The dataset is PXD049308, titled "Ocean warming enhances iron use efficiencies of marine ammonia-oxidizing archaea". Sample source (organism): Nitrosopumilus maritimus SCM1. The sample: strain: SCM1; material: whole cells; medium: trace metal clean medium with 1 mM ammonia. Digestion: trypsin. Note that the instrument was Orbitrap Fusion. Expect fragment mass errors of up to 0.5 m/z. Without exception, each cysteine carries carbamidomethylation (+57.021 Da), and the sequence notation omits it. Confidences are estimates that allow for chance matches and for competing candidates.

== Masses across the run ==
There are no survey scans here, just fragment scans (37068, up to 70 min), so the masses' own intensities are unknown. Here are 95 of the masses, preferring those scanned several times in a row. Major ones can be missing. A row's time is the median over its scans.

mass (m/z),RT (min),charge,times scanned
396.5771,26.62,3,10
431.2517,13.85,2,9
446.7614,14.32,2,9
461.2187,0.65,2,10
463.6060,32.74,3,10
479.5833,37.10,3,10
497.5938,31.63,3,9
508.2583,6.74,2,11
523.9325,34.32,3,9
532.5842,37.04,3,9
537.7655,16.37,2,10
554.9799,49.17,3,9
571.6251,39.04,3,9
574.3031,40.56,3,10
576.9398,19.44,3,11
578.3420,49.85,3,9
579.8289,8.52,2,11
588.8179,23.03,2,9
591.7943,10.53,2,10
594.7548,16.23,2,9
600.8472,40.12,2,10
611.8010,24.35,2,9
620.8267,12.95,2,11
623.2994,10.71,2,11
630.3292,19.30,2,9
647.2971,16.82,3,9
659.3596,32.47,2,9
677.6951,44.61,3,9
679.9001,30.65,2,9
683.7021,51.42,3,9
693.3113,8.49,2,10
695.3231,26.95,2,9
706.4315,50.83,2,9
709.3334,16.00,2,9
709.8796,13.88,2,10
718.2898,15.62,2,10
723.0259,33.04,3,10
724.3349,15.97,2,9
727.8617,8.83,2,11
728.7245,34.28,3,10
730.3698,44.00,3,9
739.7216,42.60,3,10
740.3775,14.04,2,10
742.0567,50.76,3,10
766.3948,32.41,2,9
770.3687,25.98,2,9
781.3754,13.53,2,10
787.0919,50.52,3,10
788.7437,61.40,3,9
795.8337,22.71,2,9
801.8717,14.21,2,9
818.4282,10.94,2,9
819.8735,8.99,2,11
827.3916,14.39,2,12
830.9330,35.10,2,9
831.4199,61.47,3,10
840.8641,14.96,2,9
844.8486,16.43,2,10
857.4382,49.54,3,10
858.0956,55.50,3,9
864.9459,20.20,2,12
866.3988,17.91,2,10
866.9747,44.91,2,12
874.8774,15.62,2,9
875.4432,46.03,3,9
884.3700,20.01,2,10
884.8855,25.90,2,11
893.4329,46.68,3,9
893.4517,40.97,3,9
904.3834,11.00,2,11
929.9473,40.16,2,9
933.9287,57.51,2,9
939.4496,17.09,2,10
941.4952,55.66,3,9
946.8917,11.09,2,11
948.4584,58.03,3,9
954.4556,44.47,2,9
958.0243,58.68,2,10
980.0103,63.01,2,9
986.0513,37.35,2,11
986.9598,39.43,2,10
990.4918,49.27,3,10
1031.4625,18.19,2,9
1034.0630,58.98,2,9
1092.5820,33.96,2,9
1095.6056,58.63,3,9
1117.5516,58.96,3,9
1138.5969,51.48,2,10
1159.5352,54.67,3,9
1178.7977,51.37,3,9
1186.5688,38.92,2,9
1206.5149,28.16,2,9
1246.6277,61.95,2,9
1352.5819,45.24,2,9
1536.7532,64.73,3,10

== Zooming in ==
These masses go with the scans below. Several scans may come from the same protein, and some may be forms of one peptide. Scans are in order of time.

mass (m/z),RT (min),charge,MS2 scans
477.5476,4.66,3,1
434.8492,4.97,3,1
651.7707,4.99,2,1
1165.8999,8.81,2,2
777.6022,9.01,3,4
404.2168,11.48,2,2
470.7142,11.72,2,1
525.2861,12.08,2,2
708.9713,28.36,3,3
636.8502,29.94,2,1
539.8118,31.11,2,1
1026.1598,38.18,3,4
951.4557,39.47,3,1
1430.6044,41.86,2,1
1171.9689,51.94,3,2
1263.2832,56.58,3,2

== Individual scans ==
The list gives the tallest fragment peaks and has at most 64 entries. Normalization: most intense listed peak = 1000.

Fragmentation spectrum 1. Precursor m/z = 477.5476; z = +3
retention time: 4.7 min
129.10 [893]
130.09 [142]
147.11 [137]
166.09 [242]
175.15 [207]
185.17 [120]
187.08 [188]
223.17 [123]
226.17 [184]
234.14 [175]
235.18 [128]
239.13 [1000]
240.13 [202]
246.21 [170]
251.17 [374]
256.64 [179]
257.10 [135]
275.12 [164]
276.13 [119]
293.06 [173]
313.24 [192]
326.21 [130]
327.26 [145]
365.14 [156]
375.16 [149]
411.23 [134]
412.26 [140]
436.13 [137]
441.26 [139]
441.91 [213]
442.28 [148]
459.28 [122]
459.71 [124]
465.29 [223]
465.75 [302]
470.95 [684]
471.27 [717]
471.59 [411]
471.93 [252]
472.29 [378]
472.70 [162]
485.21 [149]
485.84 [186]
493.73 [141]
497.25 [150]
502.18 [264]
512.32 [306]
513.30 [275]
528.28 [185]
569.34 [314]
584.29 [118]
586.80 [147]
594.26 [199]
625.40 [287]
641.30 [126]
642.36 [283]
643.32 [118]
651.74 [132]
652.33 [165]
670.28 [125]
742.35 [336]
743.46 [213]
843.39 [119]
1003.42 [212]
Ranking: {"KDALCNCGHEAR": 0.99}
Source protein: Uncharacterized protein (Nmar_1445, A9A3S9)
Peak assignments:
129.10 [893] n/a
130.09 [142] n/a
147.11 [137] n/a
166.09 [242] n/a
175.15 [207] y1
185.17 [120] n/a
187.08 [188] n/a
223.17 [123] n/a
226.17 [184] b2-H2O
234.14 [175] n/a
235.18 [128] n/a
239.13 [1000] n/a
240.13 [202] n/a
246.21 [170] y2
251.17 [374] n/a
256.64 [179] n/a
257.10 [135] n/a
275.12 [164] n/a
276.13 [119] n/a
293.06 [173] n/a
313.24 [192] n/a
326.21 [130] n/a
327.26 [145] n/a
365.14 [156] y6(2+)
375.16 [149] y3
411.23 [134] b4-NH3
412.26 [140] n/a
436.13 [137] n/a
441.26 [139] n/a
441.91 [213] n/a
442.28 [148] n/a
459.28 [122] n/a
459.71 [124] n/a
465.29 [223] n/a
465.75 [302] n/a
470.95 [684] n/a
471.27 [717] n/a
471.59 [411] parent-H2O(3+)
471.93 [252] n/a
472.29 [378] n/a
472.70 [162] n/a
485.21 [149] n/a
485.84 [186] n/a
493.73 [141] n/a
497.25 [150] n/a
502.18 [264] y8(2+)
512.32 [306] y4
513.30 [275] n/a
528.28 [185] n/a
569.34 [314] y5
584.29 [118] n/a
586.80 [147] n/a
594.26 [199] y10(2+)
625.40 [287] n/a
641.30 [126] n/a
642.36 [283] n/a
643.32 [118] n/a
651.74 [132] y11(2+)
652.33 [165] n/a
670.28 [125] n/a
742.35 [336] n/a
743.46 [213] n/a
843.39 [119] y7
1003.42 [212] y8

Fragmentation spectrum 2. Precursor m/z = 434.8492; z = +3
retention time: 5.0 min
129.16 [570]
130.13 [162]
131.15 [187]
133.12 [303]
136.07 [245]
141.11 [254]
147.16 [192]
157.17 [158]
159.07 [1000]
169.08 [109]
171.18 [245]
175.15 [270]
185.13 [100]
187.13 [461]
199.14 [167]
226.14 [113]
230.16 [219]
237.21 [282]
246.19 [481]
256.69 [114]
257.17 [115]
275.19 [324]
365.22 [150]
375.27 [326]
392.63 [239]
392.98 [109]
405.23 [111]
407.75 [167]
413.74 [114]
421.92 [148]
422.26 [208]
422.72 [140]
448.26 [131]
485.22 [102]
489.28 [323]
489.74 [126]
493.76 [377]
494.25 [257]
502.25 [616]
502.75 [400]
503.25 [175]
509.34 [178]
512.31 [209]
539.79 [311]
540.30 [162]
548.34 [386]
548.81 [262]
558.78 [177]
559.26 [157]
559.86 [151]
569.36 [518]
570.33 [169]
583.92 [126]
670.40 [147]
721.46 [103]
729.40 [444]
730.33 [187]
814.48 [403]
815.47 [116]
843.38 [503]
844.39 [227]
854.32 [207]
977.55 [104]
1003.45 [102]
Relative to scan 1, the neutral mass is about 128.10 Da lighter. Recurring here: that scan's y2, y3, y4, y5, y6(2+), y7, y8 and y8(2+).
Ranking: {"DALCNCGHEAR": 0.99}
Source protein: Uncharacterized protein (Nmar_1445, A9A3S9)
Peak assignments:
129.16 [570] n/a
130.13 [162] n/a
131.15 [187] n/a
133.12 [303] n/a
136.07 [245] n/a
141.11 [254] n/a
147.16 [192] n/a
157.17 [158] y1-H2O
159.07 [1000] a2
169.08 [109] b2-H2O
171.18 [245] n/a
175.15 [270] y1
185.13 [100] n/a
187.13 [461] b2
199.14 [167] n/a
226.14 [113] n/a
230.16 [219] n/a
237.21 [282] n/a
246.19 [481] y2
256.69 [114] y4(2+)
257.17 [115] n/a
275.19 [324] n/a
365.22 [150] y6(2+)
375.27 [326] y3
392.63 [239] n/a
392.98 [109] n/a
405.23 [111] n/a
407.75 [167] n/a
413.74 [114] n/a
421.92 [148] n/a
422.26 [208] y7(2+)
422.72 [140] n/a
448.26 [131] n/a
485.22 [102] n/a
489.28 [323] n/a
489.74 [126] n/a
493.76 [377] n/a
494.25 [257] y4-H2O
502.25 [616] y8(2+)
502.75 [400] n/a
503.25 [175] n/a
509.34 [178] n/a
512.31 [209] y4
539.79 [311] n/a
540.30 [162] n/a
548.34 [386] n/a
548.81 [262] n/a
558.78 [177] y9(2+)
559.26 [157] n/a
559.86 [151] n/a
569.36 [518] y5
570.33 [169] y5 M+1
583.92 [126] n/a
670.40 [147] n/a
721.46 [103] n/a
729.40 [444] y6
730.33 [187] y6 M+1
814.48 [403] n/a
815.47 [116] n/a
843.38 [503] y7
844.39 [227] y7 M+1
854.32 [207] n/a
977.55 [104] n/a
1003.45 [102] y8

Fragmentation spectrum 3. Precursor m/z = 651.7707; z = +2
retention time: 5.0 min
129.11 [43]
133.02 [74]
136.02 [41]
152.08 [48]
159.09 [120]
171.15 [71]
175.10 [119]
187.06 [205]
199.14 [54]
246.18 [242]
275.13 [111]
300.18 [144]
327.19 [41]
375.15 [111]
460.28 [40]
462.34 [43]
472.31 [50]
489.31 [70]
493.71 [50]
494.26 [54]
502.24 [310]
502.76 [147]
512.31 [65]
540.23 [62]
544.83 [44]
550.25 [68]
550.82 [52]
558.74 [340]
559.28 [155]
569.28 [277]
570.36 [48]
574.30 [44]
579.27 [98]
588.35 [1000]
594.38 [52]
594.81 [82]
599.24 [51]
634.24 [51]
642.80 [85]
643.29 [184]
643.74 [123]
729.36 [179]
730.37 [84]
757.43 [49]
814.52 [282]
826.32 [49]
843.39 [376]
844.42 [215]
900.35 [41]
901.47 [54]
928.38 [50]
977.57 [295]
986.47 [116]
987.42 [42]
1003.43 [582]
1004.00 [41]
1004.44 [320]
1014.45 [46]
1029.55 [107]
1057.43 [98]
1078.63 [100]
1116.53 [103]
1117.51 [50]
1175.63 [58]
The same neutral mass as scan 2, at another charge and at about the same time. Recurring here: that scan's y3, y4, y5, y6, y7, y8, y8(2+) and y9(2+).
Ranking: {"DALCNCGHEAR": 0.99}
Source protein: Uncharacterized protein (Nmar_1445, A9A3S9)
Peak assignments:
129.11 [43] n/a
133.02 [74] n/a
136.02 [41] n/a
152.08 [48] n/a
159.09 [120] a2
171.15 [71] n/a
175.10 [119] y1
187.06 [205] b2
199.14 [54] n/a
246.18 [242] y2
275.13 [111] n/a
300.18 [144] b3
327.19 [41] n/a
375.15 [111] y3
460.28 [40] b4
462.34 [43] n/a
472.31 [50] n/a
489.31 [70] n/a
493.71 [50] n/a
494.26 [54] y4-H2O
502.24 [310] y8(2+)
502.76 [147] n/a
512.31 [65] y4
540.23 [62] n/a
544.83 [44] n/a
550.25 [68] n/a
550.82 [52] n/a
558.74 [340] y9(2+)
559.28 [155] n/a
569.28 [277] y5
570.36 [48] y5 M+1
574.30 [44] b5
579.27 [98] n/a
588.35 [1000] n/a
594.38 [52] y10(2+)
594.81 [82] n/a
599.24 [51] n/a
634.24 [51] n/a
642.80 [85] parent-H2O(2+)
643.29 [184] n/a
643.74 [123] parent-NH3(2+)
729.36 [179] y6
730.37 [84] y6 M+1
757.43 [49] n/a
814.52 [282] n/a
826.32 [49] y7-NH3
843.39 [376] y7
844.42 [215] y7 M+1
900.35 [41] a8
901.47 [54] n/a
928.38 [50] b8
977.57 [295] n/a
986.47 [116] y8-NH3
987.42 [42] y8-NH3 M+1
1003.43 [582] y8
1004.00 [41] n/a
1004.44 [320] n/a
1014.45 [46] n/a
1029.55 [107] n/a
1057.43 [98] b9
1078.63 [100] n/a
1116.53 [103] y9
1117.51 [50] y9 M+1
1175.63 [58] n/a

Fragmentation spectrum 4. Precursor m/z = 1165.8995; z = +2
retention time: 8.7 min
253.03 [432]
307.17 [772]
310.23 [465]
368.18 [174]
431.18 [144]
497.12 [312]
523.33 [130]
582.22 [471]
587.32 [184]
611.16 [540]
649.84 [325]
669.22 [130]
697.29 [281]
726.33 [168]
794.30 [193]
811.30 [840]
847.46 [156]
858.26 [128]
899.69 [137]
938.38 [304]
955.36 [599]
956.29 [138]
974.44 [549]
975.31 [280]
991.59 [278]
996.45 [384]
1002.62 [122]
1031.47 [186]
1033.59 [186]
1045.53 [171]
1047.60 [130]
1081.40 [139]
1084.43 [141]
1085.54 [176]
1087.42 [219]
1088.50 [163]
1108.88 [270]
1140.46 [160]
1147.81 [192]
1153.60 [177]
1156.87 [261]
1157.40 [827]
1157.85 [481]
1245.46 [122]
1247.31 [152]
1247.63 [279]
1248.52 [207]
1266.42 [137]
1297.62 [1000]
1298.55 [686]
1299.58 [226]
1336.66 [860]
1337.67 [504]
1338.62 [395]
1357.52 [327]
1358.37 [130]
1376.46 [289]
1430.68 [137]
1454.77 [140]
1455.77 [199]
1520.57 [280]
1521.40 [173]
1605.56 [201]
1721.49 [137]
Ranking: {"DHDENDNDECLYNDCDCK": 0.99}
Source protein: Uncharacterized protein (Nmar_1445, A9A3S9)
Peak assignments:
253.03 [432] b2
307.17 [772] y2
310.23 [465] n/a
368.18 [174] b3
431.18 [144] n/a
497.12 [312] b4
523.33 [130] n/a
582.22 [471] y4
587.32 [184] n/a
611.16 [540] b5
649.84 [325] n/a
669.22 [130] n/a
697.29 [281] y5
726.33 [168] b6
794.30 [193] y6-NH3 or y12-H2O(2+)
811.30 [840] y6
847.46 [156] n/a
858.26 [128] n/a
899.69 [137] n/a
938.38 [304] b8-NH3
955.36 [599] b8
956.29 [138] b8 M+1
974.44 [549] y7
975.31 [280] y7 M+1
991.59 [278] n/a
996.45 [384] n/a
1002.62 [122] n/a
1031.47 [186] n/a
1033.59 [186] n/a
1045.53 [171] n/a
1047.60 [130] n/a
1081.40 [139] n/a
1084.43 [141] b9
1085.54 [176] n/a
1087.42 [219] y8
1088.50 [163] y8 M+1
1108.88 [270] y17(2+)
1140.46 [160] n/a
1147.81 [192] n/a
1153.60 [177] n/a
1156.87 [261] parent-H2O(2+)
1157.40 [827] n/a
1157.85 [481] parent-NH3(2+)
1245.46 [122] n/a
1247.31 [152] n/a
1247.63 [279] n/a
1248.52 [207] n/a
1266.42 [137] n/a
1297.62 [1000] n/a
1298.55 [686] n/a
1299.58 [226] n/a
1336.66 [860] n/a
1337.67 [504] n/a
1338.62 [395] n/a
1357.52 [327] b11
1358.37 [130] b11 M+1
1376.46 [289] y10
1430.68 [137] n/a
1454.77 [140] n/a
1455.77 [199] n/a
1520.57 [280] b12
1521.40 [173] b12 M+1
1605.56 [201] y12
1721.49 [137] n/a

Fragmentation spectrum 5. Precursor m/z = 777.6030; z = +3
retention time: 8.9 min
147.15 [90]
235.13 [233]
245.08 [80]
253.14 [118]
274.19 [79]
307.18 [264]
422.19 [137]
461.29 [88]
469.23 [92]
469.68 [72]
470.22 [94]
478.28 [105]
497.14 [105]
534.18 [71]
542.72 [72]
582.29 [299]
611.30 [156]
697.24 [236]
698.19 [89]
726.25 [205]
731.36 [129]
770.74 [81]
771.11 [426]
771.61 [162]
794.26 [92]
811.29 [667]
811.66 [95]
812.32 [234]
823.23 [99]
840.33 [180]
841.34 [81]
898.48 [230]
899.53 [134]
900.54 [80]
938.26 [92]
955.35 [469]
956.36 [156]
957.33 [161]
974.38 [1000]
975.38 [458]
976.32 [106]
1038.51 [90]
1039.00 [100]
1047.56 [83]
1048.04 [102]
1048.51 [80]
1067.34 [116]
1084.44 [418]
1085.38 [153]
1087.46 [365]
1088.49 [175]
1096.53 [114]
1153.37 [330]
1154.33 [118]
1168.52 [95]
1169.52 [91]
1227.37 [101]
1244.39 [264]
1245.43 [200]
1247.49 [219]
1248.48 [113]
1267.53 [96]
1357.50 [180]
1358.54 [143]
The same neutral mass as scan 4, at another charge and at about the same time. Recurring here: scan 4's b9, b11, y2, y4, y5, y6, y7 and y8.
Ranking: {"DHDENDNDECLYNDCDCK": 0.99}
Source protein: Uncharacterized protein (Nmar_1445, A9A3S9)
Peak assignments:
147.15 [90] y1
235.13 [233] b2-H2O
245.08 [80] n/a
253.14 [118] b2
274.19 [79] n/a
307.18 [264] y2
422.19 [137] y3
461.29 [88] n/a
469.23 [92] a4 or b8-H2O(2+)
469.68 [72] n/a
470.22 [94] n/a
478.28 [105] b8(2+)
497.14 [105] b4
534.18 [71] n/a
542.72 [72] b9(2+)
582.29 [299] y4
611.30 [156] b5
697.24 [236] y5
698.19 [89] y5 M+1
726.25 [205] b6
731.36 [129] n/a
770.74 [81] n/a
771.11 [426] n/a
771.61 [162] parent-H2O(3+)
794.26 [92] y6-NH3 or y12-H2O(2+)
811.29 [667] y6
811.66 [95] n/a
812.32 [234] n/a
823.23 [99] b7-NH3
840.33 [180] b7
841.34 [81] b7 M+1
898.48 [230] n/a
899.53 [134] n/a
900.54 [80] n/a
938.26 [92] b8-NH3
955.35 [469] b8 or b15(2+)
956.36 [156] n/a
957.33 [161] y7-NH3
974.38 [1000] y7
975.38 [458] y7 M+1
976.32 [106] n/a
1038.51 [90] n/a
1039.00 [100] n/a
1047.56 [83] n/a
1048.04 [102] n/a
1048.51 [80] n/a
1067.34 [116] b9-NH3
1084.44 [418] b9
1085.38 [153] b9 M+1
1087.46 [365] y8
1088.49 [175] y8 M+1
1096.53 [114] n/a
1153.37 [330] n/a
1154.33 [118] n/a
1168.52 [95] n/a
1169.52 [91] n/a
1227.37 [101] b10-NH3
1244.39 [264] b10
1245.43 [200] b10 M+1
1247.49 [219] y9
1248.48 [113] y9 M+1
1267.53 [96] n/a
1357.50 [180] b11
1358.54 [143] b11 M+1

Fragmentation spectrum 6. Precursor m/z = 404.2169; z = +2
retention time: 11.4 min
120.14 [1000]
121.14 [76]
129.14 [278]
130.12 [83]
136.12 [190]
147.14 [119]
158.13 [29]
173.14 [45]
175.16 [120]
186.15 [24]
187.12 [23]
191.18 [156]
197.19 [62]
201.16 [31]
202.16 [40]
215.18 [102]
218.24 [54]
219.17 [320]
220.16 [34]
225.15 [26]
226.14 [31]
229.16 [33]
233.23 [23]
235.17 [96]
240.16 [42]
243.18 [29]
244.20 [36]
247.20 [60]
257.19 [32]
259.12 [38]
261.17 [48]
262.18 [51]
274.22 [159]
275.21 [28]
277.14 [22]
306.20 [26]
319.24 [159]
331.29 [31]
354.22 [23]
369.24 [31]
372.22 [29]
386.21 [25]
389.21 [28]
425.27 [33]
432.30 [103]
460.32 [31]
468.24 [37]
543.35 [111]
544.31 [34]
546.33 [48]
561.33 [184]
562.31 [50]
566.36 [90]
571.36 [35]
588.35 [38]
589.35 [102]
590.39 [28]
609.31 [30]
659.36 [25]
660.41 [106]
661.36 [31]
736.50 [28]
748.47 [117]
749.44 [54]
Ranking: {"FVEIGDK": 0.99}
Source protein: Uncharacterized protein (Nmar_1445, A9A3S9)
Peak assignments:
120.14 [1000] n/a
121.14 [76] n/a
129.14 [278] y1-H2O
130.12 [83] n/a
136.12 [190] n/a
147.14 [119] y1
158.13 [29] n/a
173.14 [45] n/a
175.16 [120] n/a
186.15 [24] n/a
187.12 [23] n/a
191.18 [156] n/a
197.19 [62] n/a
201.16 [31] n/a
202.16 [40] n/a
215.18 [102] n/a
218.24 [54] n/a
219.17 [320] a2
220.16 [34] n/a
225.15 [26] n/a
226.14 [31] n/a
229.16 [33] b2-H2O
233.23 [23] n/a
235.17 [96] n/a
240.16 [42] n/a
243.18 [29] n/a
244.20 [36] y2-H2O
247.20 [60] b2
257.19 [32] n/a
259.12 [38] n/a
261.17 [48] n/a
262.18 [51] y2
274.22 [159] n/a
275.21 [28] n/a
277.14 [22] n/a
306.20 [26] n/a
319.24 [159] y3
331.29 [31] n/a
354.22 [23] n/a
369.24 [31] n/a
372.22 [29] n/a
386.21 [25] n/a
389.21 [28] n/a
425.27 [33] n/a
432.30 [103] y4
460.32 [31] n/a
468.24 [37] n/a
543.35 [111] y5-H2O
544.31 [34] n/a
546.33 [48] b5
561.33 [184] y5
562.31 [50] y5 M+1
566.36 [90] n/a
571.36 [35] n/a
588.35 [38] n/a
589.35 [102] n/a
590.39 [28] n/a
609.31 [30] n/a
659.36 [25] n/a
660.41 [106] y6
661.36 [31] n/a
736.50 [28] n/a
748.47 [117] n/a
749.44 [54] n/a

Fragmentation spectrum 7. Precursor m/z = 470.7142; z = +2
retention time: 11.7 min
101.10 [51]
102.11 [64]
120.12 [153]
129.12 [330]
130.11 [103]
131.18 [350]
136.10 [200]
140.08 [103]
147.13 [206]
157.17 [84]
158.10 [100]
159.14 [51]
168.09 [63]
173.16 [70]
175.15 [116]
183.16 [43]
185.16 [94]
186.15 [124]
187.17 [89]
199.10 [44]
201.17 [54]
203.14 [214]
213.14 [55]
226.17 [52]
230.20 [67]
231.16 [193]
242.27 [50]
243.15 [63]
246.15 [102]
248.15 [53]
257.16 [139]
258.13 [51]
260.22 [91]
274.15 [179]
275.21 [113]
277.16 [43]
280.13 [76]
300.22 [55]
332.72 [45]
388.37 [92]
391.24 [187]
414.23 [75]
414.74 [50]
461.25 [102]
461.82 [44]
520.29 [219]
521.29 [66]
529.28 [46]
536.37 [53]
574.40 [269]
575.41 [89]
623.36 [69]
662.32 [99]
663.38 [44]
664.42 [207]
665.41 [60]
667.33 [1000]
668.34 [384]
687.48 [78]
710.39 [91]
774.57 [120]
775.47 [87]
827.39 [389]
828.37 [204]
Ranking: {"LCFESER": 0.99}
Source protein: Tetratricopeptide TPR_2 repeat protein (Nmar_0069, A9A560)
Peak assignments:
101.10 [51] n/a
102.11 [64] n/a
120.12 [153] imm F
129.12 [330] n/a
130.11 [103] n/a
131.18 [350] n/a
136.10 [200] n/a
140.08 [103] n/a
147.13 [206] n/a
157.17 [84] y1-H2O
158.10 [100] y1-NH3
159.14 [51] n/a
168.09 [63] n/a
173.16 [70] n/a
175.15 [116] y1
183.16 [43] n/a
185.16 [94] n/a
186.15 [124] n/a
187.17 [89] n/a
199.10 [44] n/a
201.17 [54] n/a
203.14 [214] n/a
213.14 [55] n/a
226.17 [52] n/a
230.20 [67] n/a
231.16 [193] n/a
242.27 [50] n/a
243.15 [63] n/a
246.15 [102] a2
248.15 [53] n/a
257.16 [139] n/a
258.13 [51] n/a
260.22 [91] n/a
274.15 [179] b2
275.21 [113] n/a
277.16 [43] n/a
280.13 [76] n/a
300.22 [55] n/a
332.72 [45] n/a
388.37 [92] n/a
391.24 [187] y3
414.23 [75] y6(2+)
414.74 [50] n/a
461.25 [102] n/a
461.82 [44] parent-H2O(2+)
520.29 [219] y4
521.29 [66] y4 M+1
529.28 [46] n/a
536.37 [53] n/a
574.40 [269] n/a
575.41 [89] n/a
623.36 [69] n/a
662.32 [99] n/a
663.38 [44] n/a
664.42 [207] n/a
665.41 [60] n/a
667.33 [1000] y5
668.34 [384] y5 M+1
687.48 [78] n/a
710.39 [91] n/a
774.57 [120] n/a
775.47 [87] n/a
827.39 [389] y6
828.37 [204] y6 M+1

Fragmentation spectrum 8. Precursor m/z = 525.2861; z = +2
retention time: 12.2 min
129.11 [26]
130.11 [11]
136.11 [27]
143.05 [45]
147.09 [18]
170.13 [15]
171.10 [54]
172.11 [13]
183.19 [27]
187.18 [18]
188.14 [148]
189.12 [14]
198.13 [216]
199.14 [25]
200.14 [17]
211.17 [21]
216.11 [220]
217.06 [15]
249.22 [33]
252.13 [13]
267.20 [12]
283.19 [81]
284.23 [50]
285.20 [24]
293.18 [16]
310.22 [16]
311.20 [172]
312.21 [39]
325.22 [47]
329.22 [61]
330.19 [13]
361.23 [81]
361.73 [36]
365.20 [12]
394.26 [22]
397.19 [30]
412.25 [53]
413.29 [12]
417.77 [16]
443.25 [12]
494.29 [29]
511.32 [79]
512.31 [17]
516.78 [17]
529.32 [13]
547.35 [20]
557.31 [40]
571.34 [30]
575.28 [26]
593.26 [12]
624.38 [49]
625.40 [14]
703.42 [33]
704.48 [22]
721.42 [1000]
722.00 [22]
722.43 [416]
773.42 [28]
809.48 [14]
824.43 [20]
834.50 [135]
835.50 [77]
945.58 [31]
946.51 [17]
Ranking: {"NTIPINSYK": 0.99}
Source protein: Uncharacterized protein (Nmar_0335, A9A447)
Peak assignments:
129.11 [26] y1-H2O
130.11 [11] n/a
136.11 [27] imm Y
143.05 [45] n/a
147.09 [18] y1
170.13 [15] n/a
171.10 [54] n/a
172.11 [13] n/a
183.19 [27] n/a
187.18 [18] n/a
188.14 [148] a2
189.12 [14] n/a
198.13 [216] b2-H2O
199.14 [25] n/a
200.14 [17] n/a
211.17 [21] n/a
216.11 [220] b2
217.06 [15] n/a
249.22 [33] n/a
252.13 [13] n/a
267.20 [12] n/a
283.19 [81] n/a
284.23 [50] n/a
285.20 [24] n/a
293.18 [16] n/a
310.22 [16] y2
311.20 [172] b3-H2O
312.21 [39] n/a
325.22 [47] n/a
329.22 [61] b3
330.19 [13] n/a
361.23 [81] y6(2+)
361.73 [36] n/a
365.20 [12] n/a
394.26 [22] n/a
397.19 [30] y3
412.25 [53] n/a
413.29 [12] n/a
417.77 [16] n/a
443.25 [12] n/a
494.29 [29] y4-NH3
511.32 [79] n/a
512.31 [17] n/a
516.78 [17] n/a
529.32 [13] n/a
547.35 [20] n/a
557.31 [40] n/a
571.34 [30] n/a
575.28 [26] n/a
593.26 [12] n/a
624.38 [49] y5
625.40 [14] n/a
703.42 [33] y6-H2O
704.48 [22] n/a
721.42 [1000] y6
722.00 [22] n/a
722.43 [416] n/a
773.42 [28] n/a
809.48 [14] n/a
824.43 [20] n/a
834.50 [135] y7
835.50 [77] y7 M+1
945.58 [31] n/a
946.51 [17] n/a

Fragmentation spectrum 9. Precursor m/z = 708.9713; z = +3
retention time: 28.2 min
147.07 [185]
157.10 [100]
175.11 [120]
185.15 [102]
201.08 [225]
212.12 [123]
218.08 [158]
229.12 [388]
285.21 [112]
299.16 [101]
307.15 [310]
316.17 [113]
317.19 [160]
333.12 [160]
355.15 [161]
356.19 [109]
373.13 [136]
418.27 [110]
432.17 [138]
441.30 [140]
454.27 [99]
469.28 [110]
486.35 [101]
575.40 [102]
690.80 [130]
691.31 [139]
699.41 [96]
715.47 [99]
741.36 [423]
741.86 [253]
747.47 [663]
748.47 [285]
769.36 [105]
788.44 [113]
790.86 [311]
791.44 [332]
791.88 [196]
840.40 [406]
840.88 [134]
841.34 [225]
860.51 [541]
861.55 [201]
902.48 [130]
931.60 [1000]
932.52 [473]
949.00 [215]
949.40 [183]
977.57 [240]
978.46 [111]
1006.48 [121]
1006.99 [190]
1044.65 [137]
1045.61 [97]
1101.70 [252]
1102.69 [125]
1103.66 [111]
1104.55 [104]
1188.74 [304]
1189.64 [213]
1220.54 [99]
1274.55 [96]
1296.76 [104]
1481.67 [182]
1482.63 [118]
Ranking: {"LDGCVVTCGWHAAEFDCK": 0.99}
Source protein: Rieske (2Fe-2S) domain protein (Nmar_0308, A9A420)
Peak assignments:
147.07 [185] y1
157.10 [100] n/a
175.11 [120] n/a
185.15 [102] n/a
201.08 [225] a2
212.12 [123] n/a
218.08 [158] n/a
229.12 [388] b2
285.21 [112] y4(2+)
299.16 [101] n/a
307.15 [310] y2
316.17 [113] n/a
317.19 [160] n/a
333.12 [160] n/a
355.15 [161] n/a
356.19 [109] n/a
373.13 [136] n/a
418.27 [110] n/a
432.17 [138] n/a
441.30 [140] n/a
454.27 [99] n/a
469.28 [110] n/a
486.35 [101] n/a
575.40 [102] n/a
690.80 [130] y11(2+)
691.31 [139] n/a
699.41 [96] n/a
715.47 [99] n/a
741.36 [423] y12(2+)
741.86 [253] n/a
747.47 [663] n/a
748.47 [285] n/a
769.36 [105] y6
788.44 [113] n/a
790.86 [311] y13(2+)
791.44 [332] n/a
791.88 [196] n/a
840.40 [406] y7
840.88 [134] n/a
841.34 [225] n/a
860.51 [541] n/a
861.55 [201] n/a
902.48 [130] n/a
931.60 [1000] n/a
932.52 [473] n/a
949.00 [215] y16(2+)
949.40 [183] n/a
977.57 [240] y8
978.46 [111] y8 M+1
1006.48 [121] y17(2+)
1006.99 [190] n/a
1044.65 [137] n/a
1045.61 [97] n/a
1101.70 [252] n/a
1102.69 [125] n/a
1103.66 [111] n/a
1104.55 [104] n/a
1188.74 [304] n/a
1189.64 [213] n/a
1220.54 [99] y10
1274.55 [96] n/a
1296.76 [104] n/a
1481.67 [182] y12
1482.63 [118] y12 M+1

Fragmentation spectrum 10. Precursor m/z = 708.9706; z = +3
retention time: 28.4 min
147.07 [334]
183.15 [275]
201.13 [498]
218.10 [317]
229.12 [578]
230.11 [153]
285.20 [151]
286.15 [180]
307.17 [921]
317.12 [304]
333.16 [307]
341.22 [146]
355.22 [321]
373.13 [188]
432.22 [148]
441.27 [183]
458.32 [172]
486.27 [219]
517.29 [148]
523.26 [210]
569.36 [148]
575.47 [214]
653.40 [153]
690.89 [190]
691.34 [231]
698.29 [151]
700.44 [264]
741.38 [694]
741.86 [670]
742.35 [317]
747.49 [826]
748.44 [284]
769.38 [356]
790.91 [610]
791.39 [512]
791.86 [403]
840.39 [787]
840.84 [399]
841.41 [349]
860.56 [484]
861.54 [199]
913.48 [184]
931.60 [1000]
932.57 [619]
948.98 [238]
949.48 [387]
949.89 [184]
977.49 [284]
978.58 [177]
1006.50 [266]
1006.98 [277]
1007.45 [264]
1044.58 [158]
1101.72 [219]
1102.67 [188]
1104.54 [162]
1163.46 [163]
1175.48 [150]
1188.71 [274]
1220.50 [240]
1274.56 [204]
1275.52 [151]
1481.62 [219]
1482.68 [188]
Same precursor as scan 9 and at about the same time. Shared peaks include scan 9's y8, y10, y11(2+), y12, y12(2+), y13(2+), y16(2+) and y17(2+).
Ranking: {"LDGCVVTCGWHAAEFDCK": 0.99}
Source protein: Rieske (2Fe-2S) domain protein (Nmar_0308, A9A420)
Peak assignments:
147.07 [334] y1
183.15 [275] n/a
201.13 [498] a2
218.10 [317] n/a
229.12 [578] b2
230.11 [153] n/a
285.20 [151] y4(2+)
286.15 [180] b3
307.17 [921] y2
317.12 [304] n/a
333.16 [307] n/a
341.22 [146] n/a
355.22 [321] n/a
373.13 [188] n/a
432.22 [148] n/a
441.27 [183] n/a
458.32 [172] n/a
486.27 [219] n/a
517.29 [148] a5
523.26 [210] n/a
569.36 [148] y4
575.47 [214] n/a
653.40 [153] n/a
690.89 [190] y11(2+)
691.34 [231] n/a
698.29 [151] y5
700.44 [264] n/a
741.38 [694] y12(2+)
741.86 [670] n/a
742.35 [317] n/a
747.49 [826] n/a
748.44 [284] n/a
769.38 [356] y6
790.91 [610] y13(2+)
791.39 [512] n/a
791.86 [403] n/a
840.39 [787] y7
840.84 [399] y14(2+)
841.41 [349] n/a
860.56 [484] n/a
861.54 [199] n/a
913.48 [184] n/a
931.60 [1000] n/a
932.57 [619] n/a
948.98 [238] y16(2+)
949.48 [387] n/a
949.89 [184] n/a
977.49 [284] y8
978.58 [177] y8 M+1
1006.50 [266] y17(2+)
1006.98 [277] n/a
1007.45 [264] n/a
1044.58 [158] n/a
1101.72 [219] n/a
1102.67 [188] n/a
1104.54 [162] n/a
1163.46 [163] y9
1175.48 [150] n/a
1188.71 [274] n/a
1220.50 [240] y10
1274.56 [204] n/a
1275.52 [151] n/a
1481.62 [219] y12
1482.68 [188] y12 M+1

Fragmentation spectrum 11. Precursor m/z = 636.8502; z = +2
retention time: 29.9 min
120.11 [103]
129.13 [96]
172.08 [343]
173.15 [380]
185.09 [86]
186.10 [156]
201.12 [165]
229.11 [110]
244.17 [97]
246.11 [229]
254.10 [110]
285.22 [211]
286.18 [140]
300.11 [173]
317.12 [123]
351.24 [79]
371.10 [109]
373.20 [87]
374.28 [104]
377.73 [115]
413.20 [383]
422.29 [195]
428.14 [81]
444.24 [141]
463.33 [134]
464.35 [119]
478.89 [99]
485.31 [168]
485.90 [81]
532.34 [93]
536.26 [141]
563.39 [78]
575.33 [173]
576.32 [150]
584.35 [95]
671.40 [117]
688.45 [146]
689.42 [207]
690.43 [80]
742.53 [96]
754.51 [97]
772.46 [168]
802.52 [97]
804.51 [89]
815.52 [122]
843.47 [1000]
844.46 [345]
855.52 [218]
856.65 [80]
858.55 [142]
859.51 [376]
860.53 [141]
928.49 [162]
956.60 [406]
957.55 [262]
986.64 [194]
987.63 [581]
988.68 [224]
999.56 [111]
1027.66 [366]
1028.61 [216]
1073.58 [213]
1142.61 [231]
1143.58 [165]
Ranking: {"RNTIADTAIANL": 0.99}
Source protein: Uncharacterized protein (Nmar_0335, A9A447)
Peak assignments:
120.11 [103] n/a
129.13 [96] a1
172.08 [343] n/a
173.15 [380] n/a
185.09 [86] n/a
186.10 [156] n/a
201.12 [165] n/a
229.11 [110] y2-NH3
244.17 [97] n/a
246.11 [229] y2
254.10 [110] b2-NH3
285.22 [211] n/a
286.18 [140] n/a
300.11 [173] n/a
317.12 [123] y3
351.24 [79] n/a
371.10 [109] n/a
373.20 [87] n/a
374.28 [104] n/a
377.73 [115] n/a
413.20 [383] n/a
422.29 [195] n/a
428.14 [81] n/a
444.24 [141] n/a
463.33 [134] n/a
464.35 [119] n/a
478.89 [99] n/a
485.31 [168] b4
485.90 [81] n/a
532.34 [93] n/a
536.26 [141] n/a
563.39 [78] n/a
575.33 [173] n/a
576.32 [150] n/a
584.35 [95] y6-H2O
671.40 [117] b6
688.45 [146] n/a
689.42 [207] n/a
690.43 [80] n/a
742.53 [96] n/a
754.51 [97] b7-H2O
772.46 [168] b7
802.52 [97] n/a
804.51 [89] n/a
815.52 [122] a8
843.47 [1000] b8
844.46 [345] b8 M+1
855.52 [218] n/a
856.65 [80] n/a
858.55 [142] n/a
859.51 [376] n/a
860.53 [141] n/a
928.49 [162] n/a
956.60 [406] b9
957.55 [262] b9 M+1
986.64 [194] n/a
987.63 [581] n/a
988.68 [224] n/a
999.56 [111] a10
1027.66 [366] b10
1028.61 [216] b10 M+1
1073.58 [213] n/a
1142.61 [231] n/a
1143.58 [165] n/a

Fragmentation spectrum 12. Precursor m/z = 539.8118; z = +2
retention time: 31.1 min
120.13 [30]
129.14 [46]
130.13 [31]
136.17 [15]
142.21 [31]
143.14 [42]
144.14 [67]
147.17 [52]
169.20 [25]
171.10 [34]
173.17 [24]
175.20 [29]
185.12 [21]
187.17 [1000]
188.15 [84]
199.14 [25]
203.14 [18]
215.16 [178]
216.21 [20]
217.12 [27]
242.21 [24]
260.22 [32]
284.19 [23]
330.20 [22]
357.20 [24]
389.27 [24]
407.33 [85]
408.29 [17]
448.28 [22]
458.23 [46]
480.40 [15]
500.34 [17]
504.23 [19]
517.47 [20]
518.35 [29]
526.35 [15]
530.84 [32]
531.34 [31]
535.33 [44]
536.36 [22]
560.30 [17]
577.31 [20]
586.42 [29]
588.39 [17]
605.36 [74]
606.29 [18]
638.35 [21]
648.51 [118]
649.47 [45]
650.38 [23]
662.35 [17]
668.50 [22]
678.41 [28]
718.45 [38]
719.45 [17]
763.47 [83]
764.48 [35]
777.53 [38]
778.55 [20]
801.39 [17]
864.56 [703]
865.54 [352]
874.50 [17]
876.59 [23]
Ranking: {"TITDIQFLK": 0.99}
Source protein: Uncharacterized protein (Nmar_1445, A9A3S9)
Peak assignments:
120.13 [30] imm F
129.14 [46] y1-H2O
130.13 [31] n/a
136.17 [15] n/a
142.21 [31] n/a
143.14 [42] n/a
144.14 [67] n/a
147.17 [52] y1
169.20 [25] n/a
171.10 [34] n/a
173.17 [24] n/a
175.20 [29] n/a
185.12 [21] n/a
187.17 [1000] a2
188.15 [84] n/a
199.14 [25] n/a
203.14 [18] n/a
215.16 [178] b2
216.21 [20] n/a
217.12 [27] n/a
242.21 [24] y2-H2O
260.22 [32] y2
284.19 [23] n/a
330.20 [22] n/a
357.20 [24] n/a
389.27 [24] y3-H2O
407.33 [85] y3
408.29 [17] y3 M+1
448.28 [22] n/a
458.23 [46] n/a
480.40 [15] n/a
500.34 [17] n/a
504.23 [19] n/a
517.47 [20] n/a
518.35 [29] y4-NH3
526.35 [15] b5-H2O
530.84 [32] parent-H2O(2+)
531.34 [31] n/a
535.33 [44] y4
536.36 [22] n/a
560.30 [17] n/a
577.31 [20] n/a
586.42 [29] n/a
588.39 [17] n/a
605.36 [74] n/a
606.29 [18] n/a
638.35 [21] n/a
648.51 [118] y5
649.47 [45] y5 M+1
650.38 [23] n/a
662.35 [17] n/a
668.50 [22] n/a
678.41 [28] n/a
718.45 [38] n/a
719.45 [17] n/a
763.47 [83] y6
764.48 [35] y6 M+1
777.53 [38] n/a
778.55 [20] n/a
801.39 [17] n/a
864.56 [703] y7
865.54 [352] y7 M+1
874.50 [17] n/a
876.59 [23] n/a

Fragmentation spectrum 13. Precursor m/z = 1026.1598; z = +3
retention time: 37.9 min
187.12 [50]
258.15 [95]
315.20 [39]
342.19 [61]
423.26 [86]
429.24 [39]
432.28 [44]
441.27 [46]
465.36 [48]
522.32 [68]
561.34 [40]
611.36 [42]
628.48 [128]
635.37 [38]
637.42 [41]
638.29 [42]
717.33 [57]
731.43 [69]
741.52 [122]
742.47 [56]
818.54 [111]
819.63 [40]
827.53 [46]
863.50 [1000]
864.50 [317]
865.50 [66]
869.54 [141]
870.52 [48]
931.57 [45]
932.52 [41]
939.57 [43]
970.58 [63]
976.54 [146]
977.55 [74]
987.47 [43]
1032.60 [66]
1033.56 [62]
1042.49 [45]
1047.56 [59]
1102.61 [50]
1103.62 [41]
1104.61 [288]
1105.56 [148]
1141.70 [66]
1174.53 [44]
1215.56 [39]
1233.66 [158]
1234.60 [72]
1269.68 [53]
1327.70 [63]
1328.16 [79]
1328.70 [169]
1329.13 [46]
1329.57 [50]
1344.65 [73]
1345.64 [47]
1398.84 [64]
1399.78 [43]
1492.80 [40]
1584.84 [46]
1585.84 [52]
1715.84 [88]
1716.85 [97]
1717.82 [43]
Ranking: {"TILHYIQTGNQEGEMQEGAIPEDVFEK": 0.99}
Source protein: Tetratricopeptide TPR_2 repeat protein (Nmar_0069, A9A560)
Peak assignments:
187.12 [50] a2
258.15 [95] y2-H2O
315.20 [39] n/a
342.19 [61] n/a
423.26 [86] y3
429.24 [39] n/a
432.28 [44] y7(2+)
441.27 [46] n/a
465.36 [48] b4
522.32 [68] y4
561.34 [40] n/a
611.36 [42] n/a
628.48 [128] b5
635.37 [38] b11(2+)
637.42 [41] y5
638.29 [42] n/a
717.33 [57] n/a
731.43 [69] n/a
741.52 [122] b6
742.47 [56] b6 M+1
818.54 [111] n/a
819.63 [40] n/a
827.53 [46] n/a
863.50 [1000] y7
864.50 [317] y7 M+1
865.50 [66] n/a
869.54 [141] b7
870.52 [48] b7 M+1
931.57 [45] n/a
932.52 [41] n/a
939.57 [43] n/a
970.58 [63] b8
976.54 [146] y8
977.55 [74] y8 M+1
987.47 [43] n/a
1032.60 [66] n/a
1033.56 [62] n/a
1042.49 [45] n/a
1047.56 [59] y9
1102.61 [50] n/a
1103.62 [41] n/a
1104.61 [288] y10
1105.56 [148] y10 M+1
1141.70 [66] b10
1174.53 [44] n/a
1215.56 [39] y11-H2O
1233.66 [158] y11
1234.60 [72] y11 M+1
1269.68 [53] b11
1327.70 [63] b24(2+)
1328.16 [79] n/a
1328.70 [169] n/a
1329.13 [46] n/a
1329.57 [50] n/a
1344.65 [73] y12-NH3
1345.64 [47] y12-NH3 M+1
1398.84 [64] b12
1399.78 [43] b12 M+1
1492.80 [40] y13
1584.84 [46] b14
1585.84 [52] b14 M+1
1715.84 [88] b15
1716.85 [97] b15 M+1
1717.82 [43] n/a

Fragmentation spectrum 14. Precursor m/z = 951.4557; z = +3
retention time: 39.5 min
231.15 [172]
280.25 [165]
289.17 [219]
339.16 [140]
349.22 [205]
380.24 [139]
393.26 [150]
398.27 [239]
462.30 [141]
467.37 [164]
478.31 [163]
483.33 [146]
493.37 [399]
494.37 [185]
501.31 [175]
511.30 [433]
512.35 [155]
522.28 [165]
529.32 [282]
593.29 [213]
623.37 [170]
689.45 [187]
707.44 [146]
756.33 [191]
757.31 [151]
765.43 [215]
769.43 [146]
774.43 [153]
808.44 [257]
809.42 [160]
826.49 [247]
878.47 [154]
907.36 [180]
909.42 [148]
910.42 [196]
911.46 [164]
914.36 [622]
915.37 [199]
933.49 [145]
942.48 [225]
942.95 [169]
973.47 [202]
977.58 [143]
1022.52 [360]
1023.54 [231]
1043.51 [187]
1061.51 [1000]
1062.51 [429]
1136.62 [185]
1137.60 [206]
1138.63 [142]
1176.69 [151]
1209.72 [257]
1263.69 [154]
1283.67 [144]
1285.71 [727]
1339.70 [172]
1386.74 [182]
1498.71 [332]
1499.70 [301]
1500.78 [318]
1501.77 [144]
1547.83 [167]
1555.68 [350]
Ranking: {"YGPGSCRGLDHDYSRYHLTIEDLK": 0.45}
Peak assignments:
231.15 [172] n/a
280.25 [165] n/a
289.17 [219] n/a
339.16 [140] n/a
349.22 [205] n/a
380.24 [139] n/a
393.26 [150] n/a
398.27 [239] n/a
462.30 [141] b5
467.37 [164] n/a
478.31 [163] n/a
483.33 [146] n/a
493.37 [399] n/a
494.37 [185] n/a
501.31 [175] n/a
511.30 [433] n/a
512.35 [155] n/a
522.28 [165] n/a
529.32 [282] n/a
593.29 [213] n/a
623.37 [170] n/a
689.45 [187] n/a
707.44 [146] n/a
756.33 [191] n/a
757.31 [151] n/a
765.43 [215] n/a
769.43 [146] y12(2+)
774.43 [153] b14-H2O(2+)
808.44 [257] n/a
809.42 [160] n/a
826.49 [247] n/a
878.47 [154] y22(3+)
907.36 [180] n/a
909.42 [148] n/a
910.42 [196] n/a
911.46 [164] n/a
914.36 [622] n/a
915.37 [199] n/a
933.49 [145] n/a
942.48 [225] n/a
942.95 [169] b16(2+)
973.47 [202] n/a
977.58 [143] n/a
1022.52 [360] n/a
1023.54 [231] n/a
1043.51 [187] n/a
1061.51 [1000] n/a
1062.51 [429] n/a
1136.62 [185] n/a
1137.60 [206] n/a
1138.63 [142] n/a
1176.69 [151] n/a
1209.72 [257] n/a
1263.69 [154] n/a
1283.67 [144] n/a
1285.71 [727] n/a
1339.70 [172] n/a
1386.74 [182] n/a
1498.71 [332] n/a
1499.70 [301] n/a
1500.78 [318] n/a
1501.77 [144] n/a
1547.83 [167] n/a
1555.68 [350] n/a

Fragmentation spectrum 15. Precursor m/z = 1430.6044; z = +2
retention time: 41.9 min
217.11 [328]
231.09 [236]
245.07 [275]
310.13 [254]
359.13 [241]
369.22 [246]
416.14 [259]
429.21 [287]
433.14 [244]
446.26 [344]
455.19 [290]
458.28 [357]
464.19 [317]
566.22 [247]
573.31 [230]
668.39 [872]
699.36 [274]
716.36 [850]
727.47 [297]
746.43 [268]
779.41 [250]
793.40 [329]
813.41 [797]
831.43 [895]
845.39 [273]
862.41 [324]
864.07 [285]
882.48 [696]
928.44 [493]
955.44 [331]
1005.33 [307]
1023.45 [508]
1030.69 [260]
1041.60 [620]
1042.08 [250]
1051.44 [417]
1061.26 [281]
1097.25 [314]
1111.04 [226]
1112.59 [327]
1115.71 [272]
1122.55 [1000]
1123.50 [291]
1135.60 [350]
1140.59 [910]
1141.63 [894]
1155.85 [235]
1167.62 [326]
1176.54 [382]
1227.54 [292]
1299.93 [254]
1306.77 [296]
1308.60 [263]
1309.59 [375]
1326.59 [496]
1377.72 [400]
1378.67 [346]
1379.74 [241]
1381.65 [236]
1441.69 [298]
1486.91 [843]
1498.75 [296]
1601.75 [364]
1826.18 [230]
Ranking: {"EEDVKDDPLVWNCFNANDFSESET": 0.90}
Source protein: Uncharacterized protein (Nmar_1445, A9A3S9)
Peak assignments:
217.11 [328] n/a
231.09 [236] a2 or y2-H2O
245.07 [275] n/a
310.13 [254] n/a
359.13 [241] n/a
369.22 [246] n/a
416.14 [259] n/a
429.21 [287] n/a
433.14 [244] n/a
446.26 [344] n/a
455.19 [290] b4-H2O
458.28 [357] n/a
464.19 [317] n/a
566.22 [247] n/a
573.31 [230] a5
668.39 [872] n/a
699.36 [274] y6 or b6-NH3
716.36 [850] b6
727.47 [297] n/a
746.43 [268] n/a
779.41 [250] n/a
793.40 [329] n/a
813.41 [797] b7-H2O
831.43 [895] b7
845.39 [273] n/a
862.41 [324] n/a
864.07 [285] n/a
882.48 [696] n/a
928.44 [493] y8 or b8
955.44 [331] n/a
1005.33 [307] n/a
1023.45 [508] b9-H2O
1030.69 [260] n/a
1041.60 [620] b9
1042.08 [250] n/a
1051.44 [417] n/a
1061.26 [281] n/a
1097.25 [314] n/a
1111.04 [226] n/a
1112.59 [327] a10
1115.71 [272] n/a
1122.55 [1000] b10-H2O
1123.50 [291] n/a
1135.60 [350] n/a
1140.59 [910] b10
1141.63 [894] n/a
1155.85 [235] n/a
1167.62 [326] n/a
1176.54 [382] n/a
1227.54 [292] n/a
1299.93 [254] n/a
1306.77 [296] b22(2+)
1308.60 [263] b11-H2O
1309.59 [375] b11-NH3
1326.59 [496] b11
1377.72 [400] n/a
1378.67 [346] n/a
1379.74 [241] n/a
1381.65 [236] n/a
1441.69 [298] n/a
1486.91 [843] n/a
1498.75 [296] n/a
1601.75 [364] n/a
1826.18 [230] n/a

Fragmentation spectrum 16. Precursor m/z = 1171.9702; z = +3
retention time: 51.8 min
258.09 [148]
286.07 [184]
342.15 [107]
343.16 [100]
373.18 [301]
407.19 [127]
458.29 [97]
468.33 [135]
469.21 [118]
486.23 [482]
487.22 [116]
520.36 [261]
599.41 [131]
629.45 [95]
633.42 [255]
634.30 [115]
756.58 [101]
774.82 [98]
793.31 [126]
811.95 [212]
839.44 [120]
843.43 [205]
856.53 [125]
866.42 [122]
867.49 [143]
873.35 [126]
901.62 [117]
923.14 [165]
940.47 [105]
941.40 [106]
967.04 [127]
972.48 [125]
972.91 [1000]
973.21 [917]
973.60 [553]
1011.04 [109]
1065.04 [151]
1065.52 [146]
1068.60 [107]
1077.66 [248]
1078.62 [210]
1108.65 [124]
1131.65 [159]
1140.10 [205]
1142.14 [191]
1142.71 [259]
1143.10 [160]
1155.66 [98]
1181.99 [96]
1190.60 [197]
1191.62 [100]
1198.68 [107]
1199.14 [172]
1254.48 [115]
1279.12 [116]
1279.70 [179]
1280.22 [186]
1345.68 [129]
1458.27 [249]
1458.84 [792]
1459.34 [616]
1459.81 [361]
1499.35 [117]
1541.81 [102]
Ranking: {"IIDSGIPPIVILPGIPEVTQHASIITGYNNDEK": 0.90}
Source protein: Tetratricopeptide TPR_2 repeat protein (Nmar_0069, A9A560)
Peak assignments:
258.09 [148] y2-H2O
286.07 [184] n/a
342.15 [107] b3
343.16 [100] n/a
373.18 [301] y3-H2O
407.19 [127] n/a
458.29 [97] a5
468.33 [135] b5-H2O
469.21 [118] n/a
486.23 [482] b5
487.22 [116] b5 M+1
520.36 [261] n/a
599.41 [131] b6
629.45 [95] n/a
633.42 [255] n/a
634.30 [115] n/a
756.58 [101] n/a
774.82 [98] n/a
793.31 [126] b8
811.95 [212] n/a
839.44 [120] y7
843.43 [205] n/a
856.53 [125] n/a
866.42 [122] n/a
867.49 [143] n/a
873.35 [126] n/a
901.62 [117] n/a
923.14 [165] n/a
940.47 [105] y8
941.40 [106] n/a
967.04 [127] n/a
972.48 [125] n/a
972.91 [1000] y27(3+)
973.21 [917] n/a
973.60 [553] n/a
1011.04 [109] n/a
1065.04 [151] y19(2+)
1065.52 [146] n/a
1068.60 [107] n/a
1077.66 [248] n/a
1078.62 [210] n/a
1108.65 [124] n/a
1131.65 [159] b22(2+)
1140.10 [205] n/a
1142.14 [191] y21(2+)
1142.71 [259] n/a
1143.10 [160] n/a
1155.66 [98] n/a
1181.99 [96] n/a
1190.60 [197] n/a
1191.62 [100] n/a
1198.68 [107] y22(2+)
1199.14 [172] n/a
1254.48 [115] n/a
1279.12 [116] n/a
1279.70 [179] n/a
1280.22 [186] n/a
1345.68 [129] n/a
1458.27 [249] y27(2+)
1458.84 [792] n/a
1459.34 [616] n/a
1459.81 [361] n/a
1499.35 [117] n/a
1541.81 [102] n/a

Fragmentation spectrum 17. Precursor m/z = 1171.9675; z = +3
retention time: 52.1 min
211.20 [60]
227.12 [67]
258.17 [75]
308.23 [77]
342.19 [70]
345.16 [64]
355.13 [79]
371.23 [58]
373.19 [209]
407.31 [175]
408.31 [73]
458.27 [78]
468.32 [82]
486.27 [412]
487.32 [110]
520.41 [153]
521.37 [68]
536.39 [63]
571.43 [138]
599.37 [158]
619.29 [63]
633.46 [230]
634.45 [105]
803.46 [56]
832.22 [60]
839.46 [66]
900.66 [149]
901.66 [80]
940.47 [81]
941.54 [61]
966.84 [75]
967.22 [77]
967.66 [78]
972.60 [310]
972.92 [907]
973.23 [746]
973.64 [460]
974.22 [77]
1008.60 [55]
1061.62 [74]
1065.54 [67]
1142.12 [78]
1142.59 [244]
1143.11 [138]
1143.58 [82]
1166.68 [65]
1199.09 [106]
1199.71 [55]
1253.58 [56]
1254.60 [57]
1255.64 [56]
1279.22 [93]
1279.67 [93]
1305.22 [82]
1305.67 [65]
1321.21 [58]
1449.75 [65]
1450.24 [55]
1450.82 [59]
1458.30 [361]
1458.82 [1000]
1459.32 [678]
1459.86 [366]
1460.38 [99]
The same precursor as scan 16 and at about the same time. Shared peaks include that scan's b5, b6, y7, y8, y21(2+), y22(2+), y27(2+) and y27(3+).
Ranking: {"IIDSGIPPIVILPGIPEVTQHASIITGYNNDEK": 0.90}
Source protein: Tetratricopeptide TPR_2 repeat protein (Nmar_0069, A9A560)
Peak assignments:
211.20 [60] n/a
227.12 [67] b2
258.17 [75] y2-H2O
308.23 [77] n/a
342.19 [70] b3
345.16 [64] n/a
355.13 [79] n/a
371.23 [58] n/a
373.19 [209] y3-H2O
407.31 [175] n/a
408.31 [73] n/a
458.27 [78] a5
468.32 [82] b5-H2O
486.27 [412] b5
487.32 [110] b5 M+1
520.41 [153] n/a
521.37 [68] n/a
536.39 [63] n/a
571.43 [138] a6
599.37 [158] b6
619.29 [63] y5
633.46 [230] n/a
634.45 [105] n/a
803.46 [56] n/a
832.22 [60] n/a
839.46 [66] y7
900.66 [149] n/a
901.66 [80] n/a
940.47 [81] y8
941.54 [61] y8 M+1
966.84 [75] n/a
967.22 [77] n/a
967.66 [78] n/a
972.60 [310] n/a
972.92 [907] y27(3+)
973.23 [746] n/a
973.64 [460] n/a
974.22 [77] n/a
1008.60 [55] y18(2+)
1061.62 [74] n/a
1065.54 [67] n/a
1142.12 [78] y21(2+)
1142.59 [244] n/a
1143.11 [138] n/a
1143.58 [82] n/a
1166.68 [65] y10
1199.09 [106] y22(2+)
1199.71 [55] n/a
1253.58 [56] y11
1254.60 [57] n/a
1255.64 [56] n/a
1279.22 [93] b25-NH3(2+) or b25-H2O(2+)
1279.67 [93] n/a
1305.22 [82] n/a
1305.67 [65] n/a
1321.21 [58] n/a
1449.75 [65] n/a
1450.24 [55] n/a
1450.82 [59] n/a
1458.30 [361] y27(2+)
1458.82 [1000] n/a
1459.32 [678] n/a
1459.86 [366] n/a
1460.38 [99] n/a

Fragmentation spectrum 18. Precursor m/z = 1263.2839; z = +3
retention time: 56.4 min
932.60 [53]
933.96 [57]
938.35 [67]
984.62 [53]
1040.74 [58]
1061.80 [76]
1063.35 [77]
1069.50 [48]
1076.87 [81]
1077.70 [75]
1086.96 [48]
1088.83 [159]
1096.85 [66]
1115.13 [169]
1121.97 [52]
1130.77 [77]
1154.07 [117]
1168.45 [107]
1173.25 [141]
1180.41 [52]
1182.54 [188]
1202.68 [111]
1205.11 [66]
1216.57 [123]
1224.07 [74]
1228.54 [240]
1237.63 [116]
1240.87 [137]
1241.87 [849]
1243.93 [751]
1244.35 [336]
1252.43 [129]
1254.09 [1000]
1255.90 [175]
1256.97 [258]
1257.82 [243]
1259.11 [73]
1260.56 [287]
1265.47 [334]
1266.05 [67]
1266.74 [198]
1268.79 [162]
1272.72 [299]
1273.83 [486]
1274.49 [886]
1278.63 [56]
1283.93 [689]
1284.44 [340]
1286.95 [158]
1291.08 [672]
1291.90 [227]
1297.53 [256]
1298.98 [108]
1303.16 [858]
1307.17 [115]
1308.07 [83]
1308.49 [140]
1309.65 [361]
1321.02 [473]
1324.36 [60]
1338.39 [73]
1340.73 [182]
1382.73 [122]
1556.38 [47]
Ranking: {"NYSEAINSLNQAIELNPENSTALHLLGTMMNEQK": 0.60}
Source protein: Tetratricopeptide TPR_2 repeat protein (Nmar_0069, A9A560), if the peptide is right
Peak assignments:
932.60 [53] n/a
933.96 [57] n/a
938.35 [67] y8
984.62 [53] n/a
1040.74 [58] n/a
1061.80 [76] n/a
1063.35 [77] n/a
1069.50 [48] n/a
1076.87 [81] n/a
1077.70 [75] n/a
1086.96 [48] n/a
1088.83 [159] n/a
1096.85 [66] n/a
1115.13 [169] n/a
1121.97 [52] n/a
1130.77 [77] n/a
1154.07 [117] n/a
1168.45 [107] n/a
1173.25 [141] n/a
1180.41 [52] n/a
1182.54 [188] n/a
1202.68 [111] n/a
1205.11 [66] n/a
1216.57 [123] b11-H2O
1224.07 [74] n/a
1228.54 [240] n/a
1237.63 [116] n/a
1240.87 [137] n/a
1241.87 [849] y22(2+)
1243.93 [751] b23(2+)
1244.35 [336] n/a
1252.43 [129] n/a
1254.09 [1000] n/a
1255.90 [175] n/a
1256.97 [258] n/a
1257.82 [243] n/a
1259.11 [73] n/a
1260.56 [287] n/a
1265.47 [334] n/a
1266.05 [67] n/a
1266.74 [198] n/a
1268.79 [162] y23-H2O(2+)
1272.72 [299] n/a
1273.83 [486] n/a
1274.49 [886] n/a
1278.63 [56] n/a
1283.93 [689] n/a
1284.44 [340] n/a
1286.95 [158] n/a
1291.08 [672] n/a
1291.90 [227] n/a
1297.53 [256] n/a
1298.98 [108] n/a
1303.16 [858] n/a
1307.17 [115] n/a
1308.07 [83] n/a
1308.49 [140] n/a
1309.65 [361] n/a
1321.02 [473] n/a
1324.36 [60] n/a
1338.39 [73] n/a
1340.73 [182] n/a
1382.73 [122] n/a
1556.38 [47] n/a

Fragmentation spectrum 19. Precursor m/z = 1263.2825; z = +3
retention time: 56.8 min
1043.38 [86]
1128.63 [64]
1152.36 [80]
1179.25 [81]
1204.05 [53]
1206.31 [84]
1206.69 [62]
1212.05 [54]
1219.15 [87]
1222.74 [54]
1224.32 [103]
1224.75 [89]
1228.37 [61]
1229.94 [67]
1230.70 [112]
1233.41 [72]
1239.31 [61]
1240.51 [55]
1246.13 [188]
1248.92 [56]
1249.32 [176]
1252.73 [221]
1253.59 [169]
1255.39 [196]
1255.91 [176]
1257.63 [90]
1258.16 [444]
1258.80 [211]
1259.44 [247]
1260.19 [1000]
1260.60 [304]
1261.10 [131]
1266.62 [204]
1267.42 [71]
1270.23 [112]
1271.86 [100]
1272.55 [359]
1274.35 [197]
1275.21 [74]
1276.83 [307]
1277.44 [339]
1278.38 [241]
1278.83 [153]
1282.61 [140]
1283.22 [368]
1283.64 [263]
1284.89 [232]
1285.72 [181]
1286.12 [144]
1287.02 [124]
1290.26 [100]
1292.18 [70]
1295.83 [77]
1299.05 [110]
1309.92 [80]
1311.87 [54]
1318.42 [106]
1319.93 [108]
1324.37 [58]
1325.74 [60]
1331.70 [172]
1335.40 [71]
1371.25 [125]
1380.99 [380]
Ranking: {"NYSEAINSLNQAIELNPENSTALHLLGTMMNEQK": 0.60}
Source protein: Tetratricopeptide TPR_2 repeat protein (Nmar_0069, A9A560), if the peptide is right
Peak assignments:
1043.38 [86] n/a
1128.63 [64] n/a
1152.36 [80] n/a
1179.25 [81] n/a
1204.05 [53] n/a
1206.31 [84] n/a
1206.69 [62] n/a
1212.05 [54] n/a
1219.15 [87] n/a
1222.74 [54] n/a
1224.32 [103] n/a
1224.75 [89] n/a
1228.37 [61] n/a
1229.94 [67] n/a
1230.70 [112] n/a
1233.41 [72] n/a
1239.31 [61] n/a
1240.51 [55] n/a
1246.13 [188] n/a
1248.92 [56] n/a
1249.32 [176] n/a
1252.73 [221] n/a
1253.59 [169] n/a
1255.39 [196] n/a
1255.91 [176] n/a
1257.63 [90] n/a
1258.16 [444] n/a
1258.80 [211] n/a
1259.44 [247] n/a
1260.19 [1000] n/a
1260.60 [304] n/a
1261.10 [131] n/a
1266.62 [204] n/a
1267.42 [71] n/a
1270.23 [112] n/a
1271.86 [100] n/a
1272.55 [359] n/a
1274.35 [197] n/a
1275.21 [74] n/a
1276.83 [307] n/a
1277.44 [339] y23(2+)
1278.38 [241] n/a
1278.83 [153] n/a
1282.61 [140] n/a
1283.22 [368] n/a
1283.64 [263] n/a
1284.89 [232] n/a
1285.72 [181] n/a
1286.12 [144] n/a
1287.02 [124] n/a
1290.26 [100] n/a
1292.18 [70] n/a
1295.83 [77] n/a
1299.05 [110] n/a
1309.92 [80] n/a
1311.87 [54] n/a
1318.42 [106] n/a
1319.93 [108] n/a
1324.37 [58] n/a
1325.74 [60] n/a
1331.70 [172] n/a
1335.40 [71] n/a
1371.25 [125] n/a
1380.99 [380] n/a

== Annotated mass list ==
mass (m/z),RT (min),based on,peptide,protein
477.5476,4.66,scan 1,KDALCNCGHEAR,Uncharacterized protein (A9A3S9)
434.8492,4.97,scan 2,DALCNCGHEAR,Uncharacterized protein (A9A3S9)
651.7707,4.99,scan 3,DALCNCGHEAR,Uncharacterized protein (A9A3S9)
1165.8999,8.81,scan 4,DHDENDNDECLYNDCDCK,Uncharacterized protein (A9A3S9)
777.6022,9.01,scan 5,DHDENDNDECLYNDCDCK,Uncharacterized protein (A9A3S9)
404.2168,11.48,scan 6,FVEIGDK,Uncharacterized protein (A9A3S9)
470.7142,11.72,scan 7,LCFESER,Tetratricopeptide TPR_2 repeat protein (A9A560)
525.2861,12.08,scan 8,NTIPINSYK,Uncharacterized protein (A9A447)
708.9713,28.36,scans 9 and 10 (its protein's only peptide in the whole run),LDGCVVTCGWHAAEFDCK,Rieske (2Fe-2S) domain protein (A9A420) (rests on one peptide)
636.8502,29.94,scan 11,RNTIADTAIANL,Uncharacterized protein (A9A447)
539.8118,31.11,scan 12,TITDIQFLK,Uncharacterized protein (A9A3S9)
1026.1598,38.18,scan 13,TILHYIQTGNQEGEMQEGAIPEDVFEK,Tetratricopeptide TPR_2 repeat protein (A9A560)
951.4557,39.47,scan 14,YGPGSCRGLDHDYSRYHLTIEDLK (only a guess),-
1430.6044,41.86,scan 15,EEDVKDDPLVWNCFNANDFSESET,Uncharacterized protein (A9A3S9)
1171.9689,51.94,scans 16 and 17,IIDSGIPPIVILPGIPEVTQHASIITGYNNDEK,Tetratricopeptide TPR_2 repeat protein (A9A560)
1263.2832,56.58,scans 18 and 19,NYSEAINSLNQAIELNPENSTALHLLGTMMNEQK (uncertain),"Tetratricopeptide TPR_2 repeat protein (A9A560), if the peptide is right"

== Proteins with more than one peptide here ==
- Scans 1, 2, 3, 4, 5, 6, 12 and 15: 6 peptides of Uncharacterized protein (Nmar_1445, A9A3S9). These scans cover residues 54-60, 116-145 and 160-192 of its 192 residues.
- Scans 7, 13, 16 and 17: 3 peptides of Tetratricopeptide TPR_2 repeat protein (Nmar_0069, A9A560). These scans cover residues 82-141 and 175-181 of its 320 residues. Scans 18 and 19 may belong here too.
- Scans 8 and 11: 2 peptides of Uncharacterized protein (Nmar_0335, A9A447). These scans cover residues 27-35 and 96-107 of its 107 residues.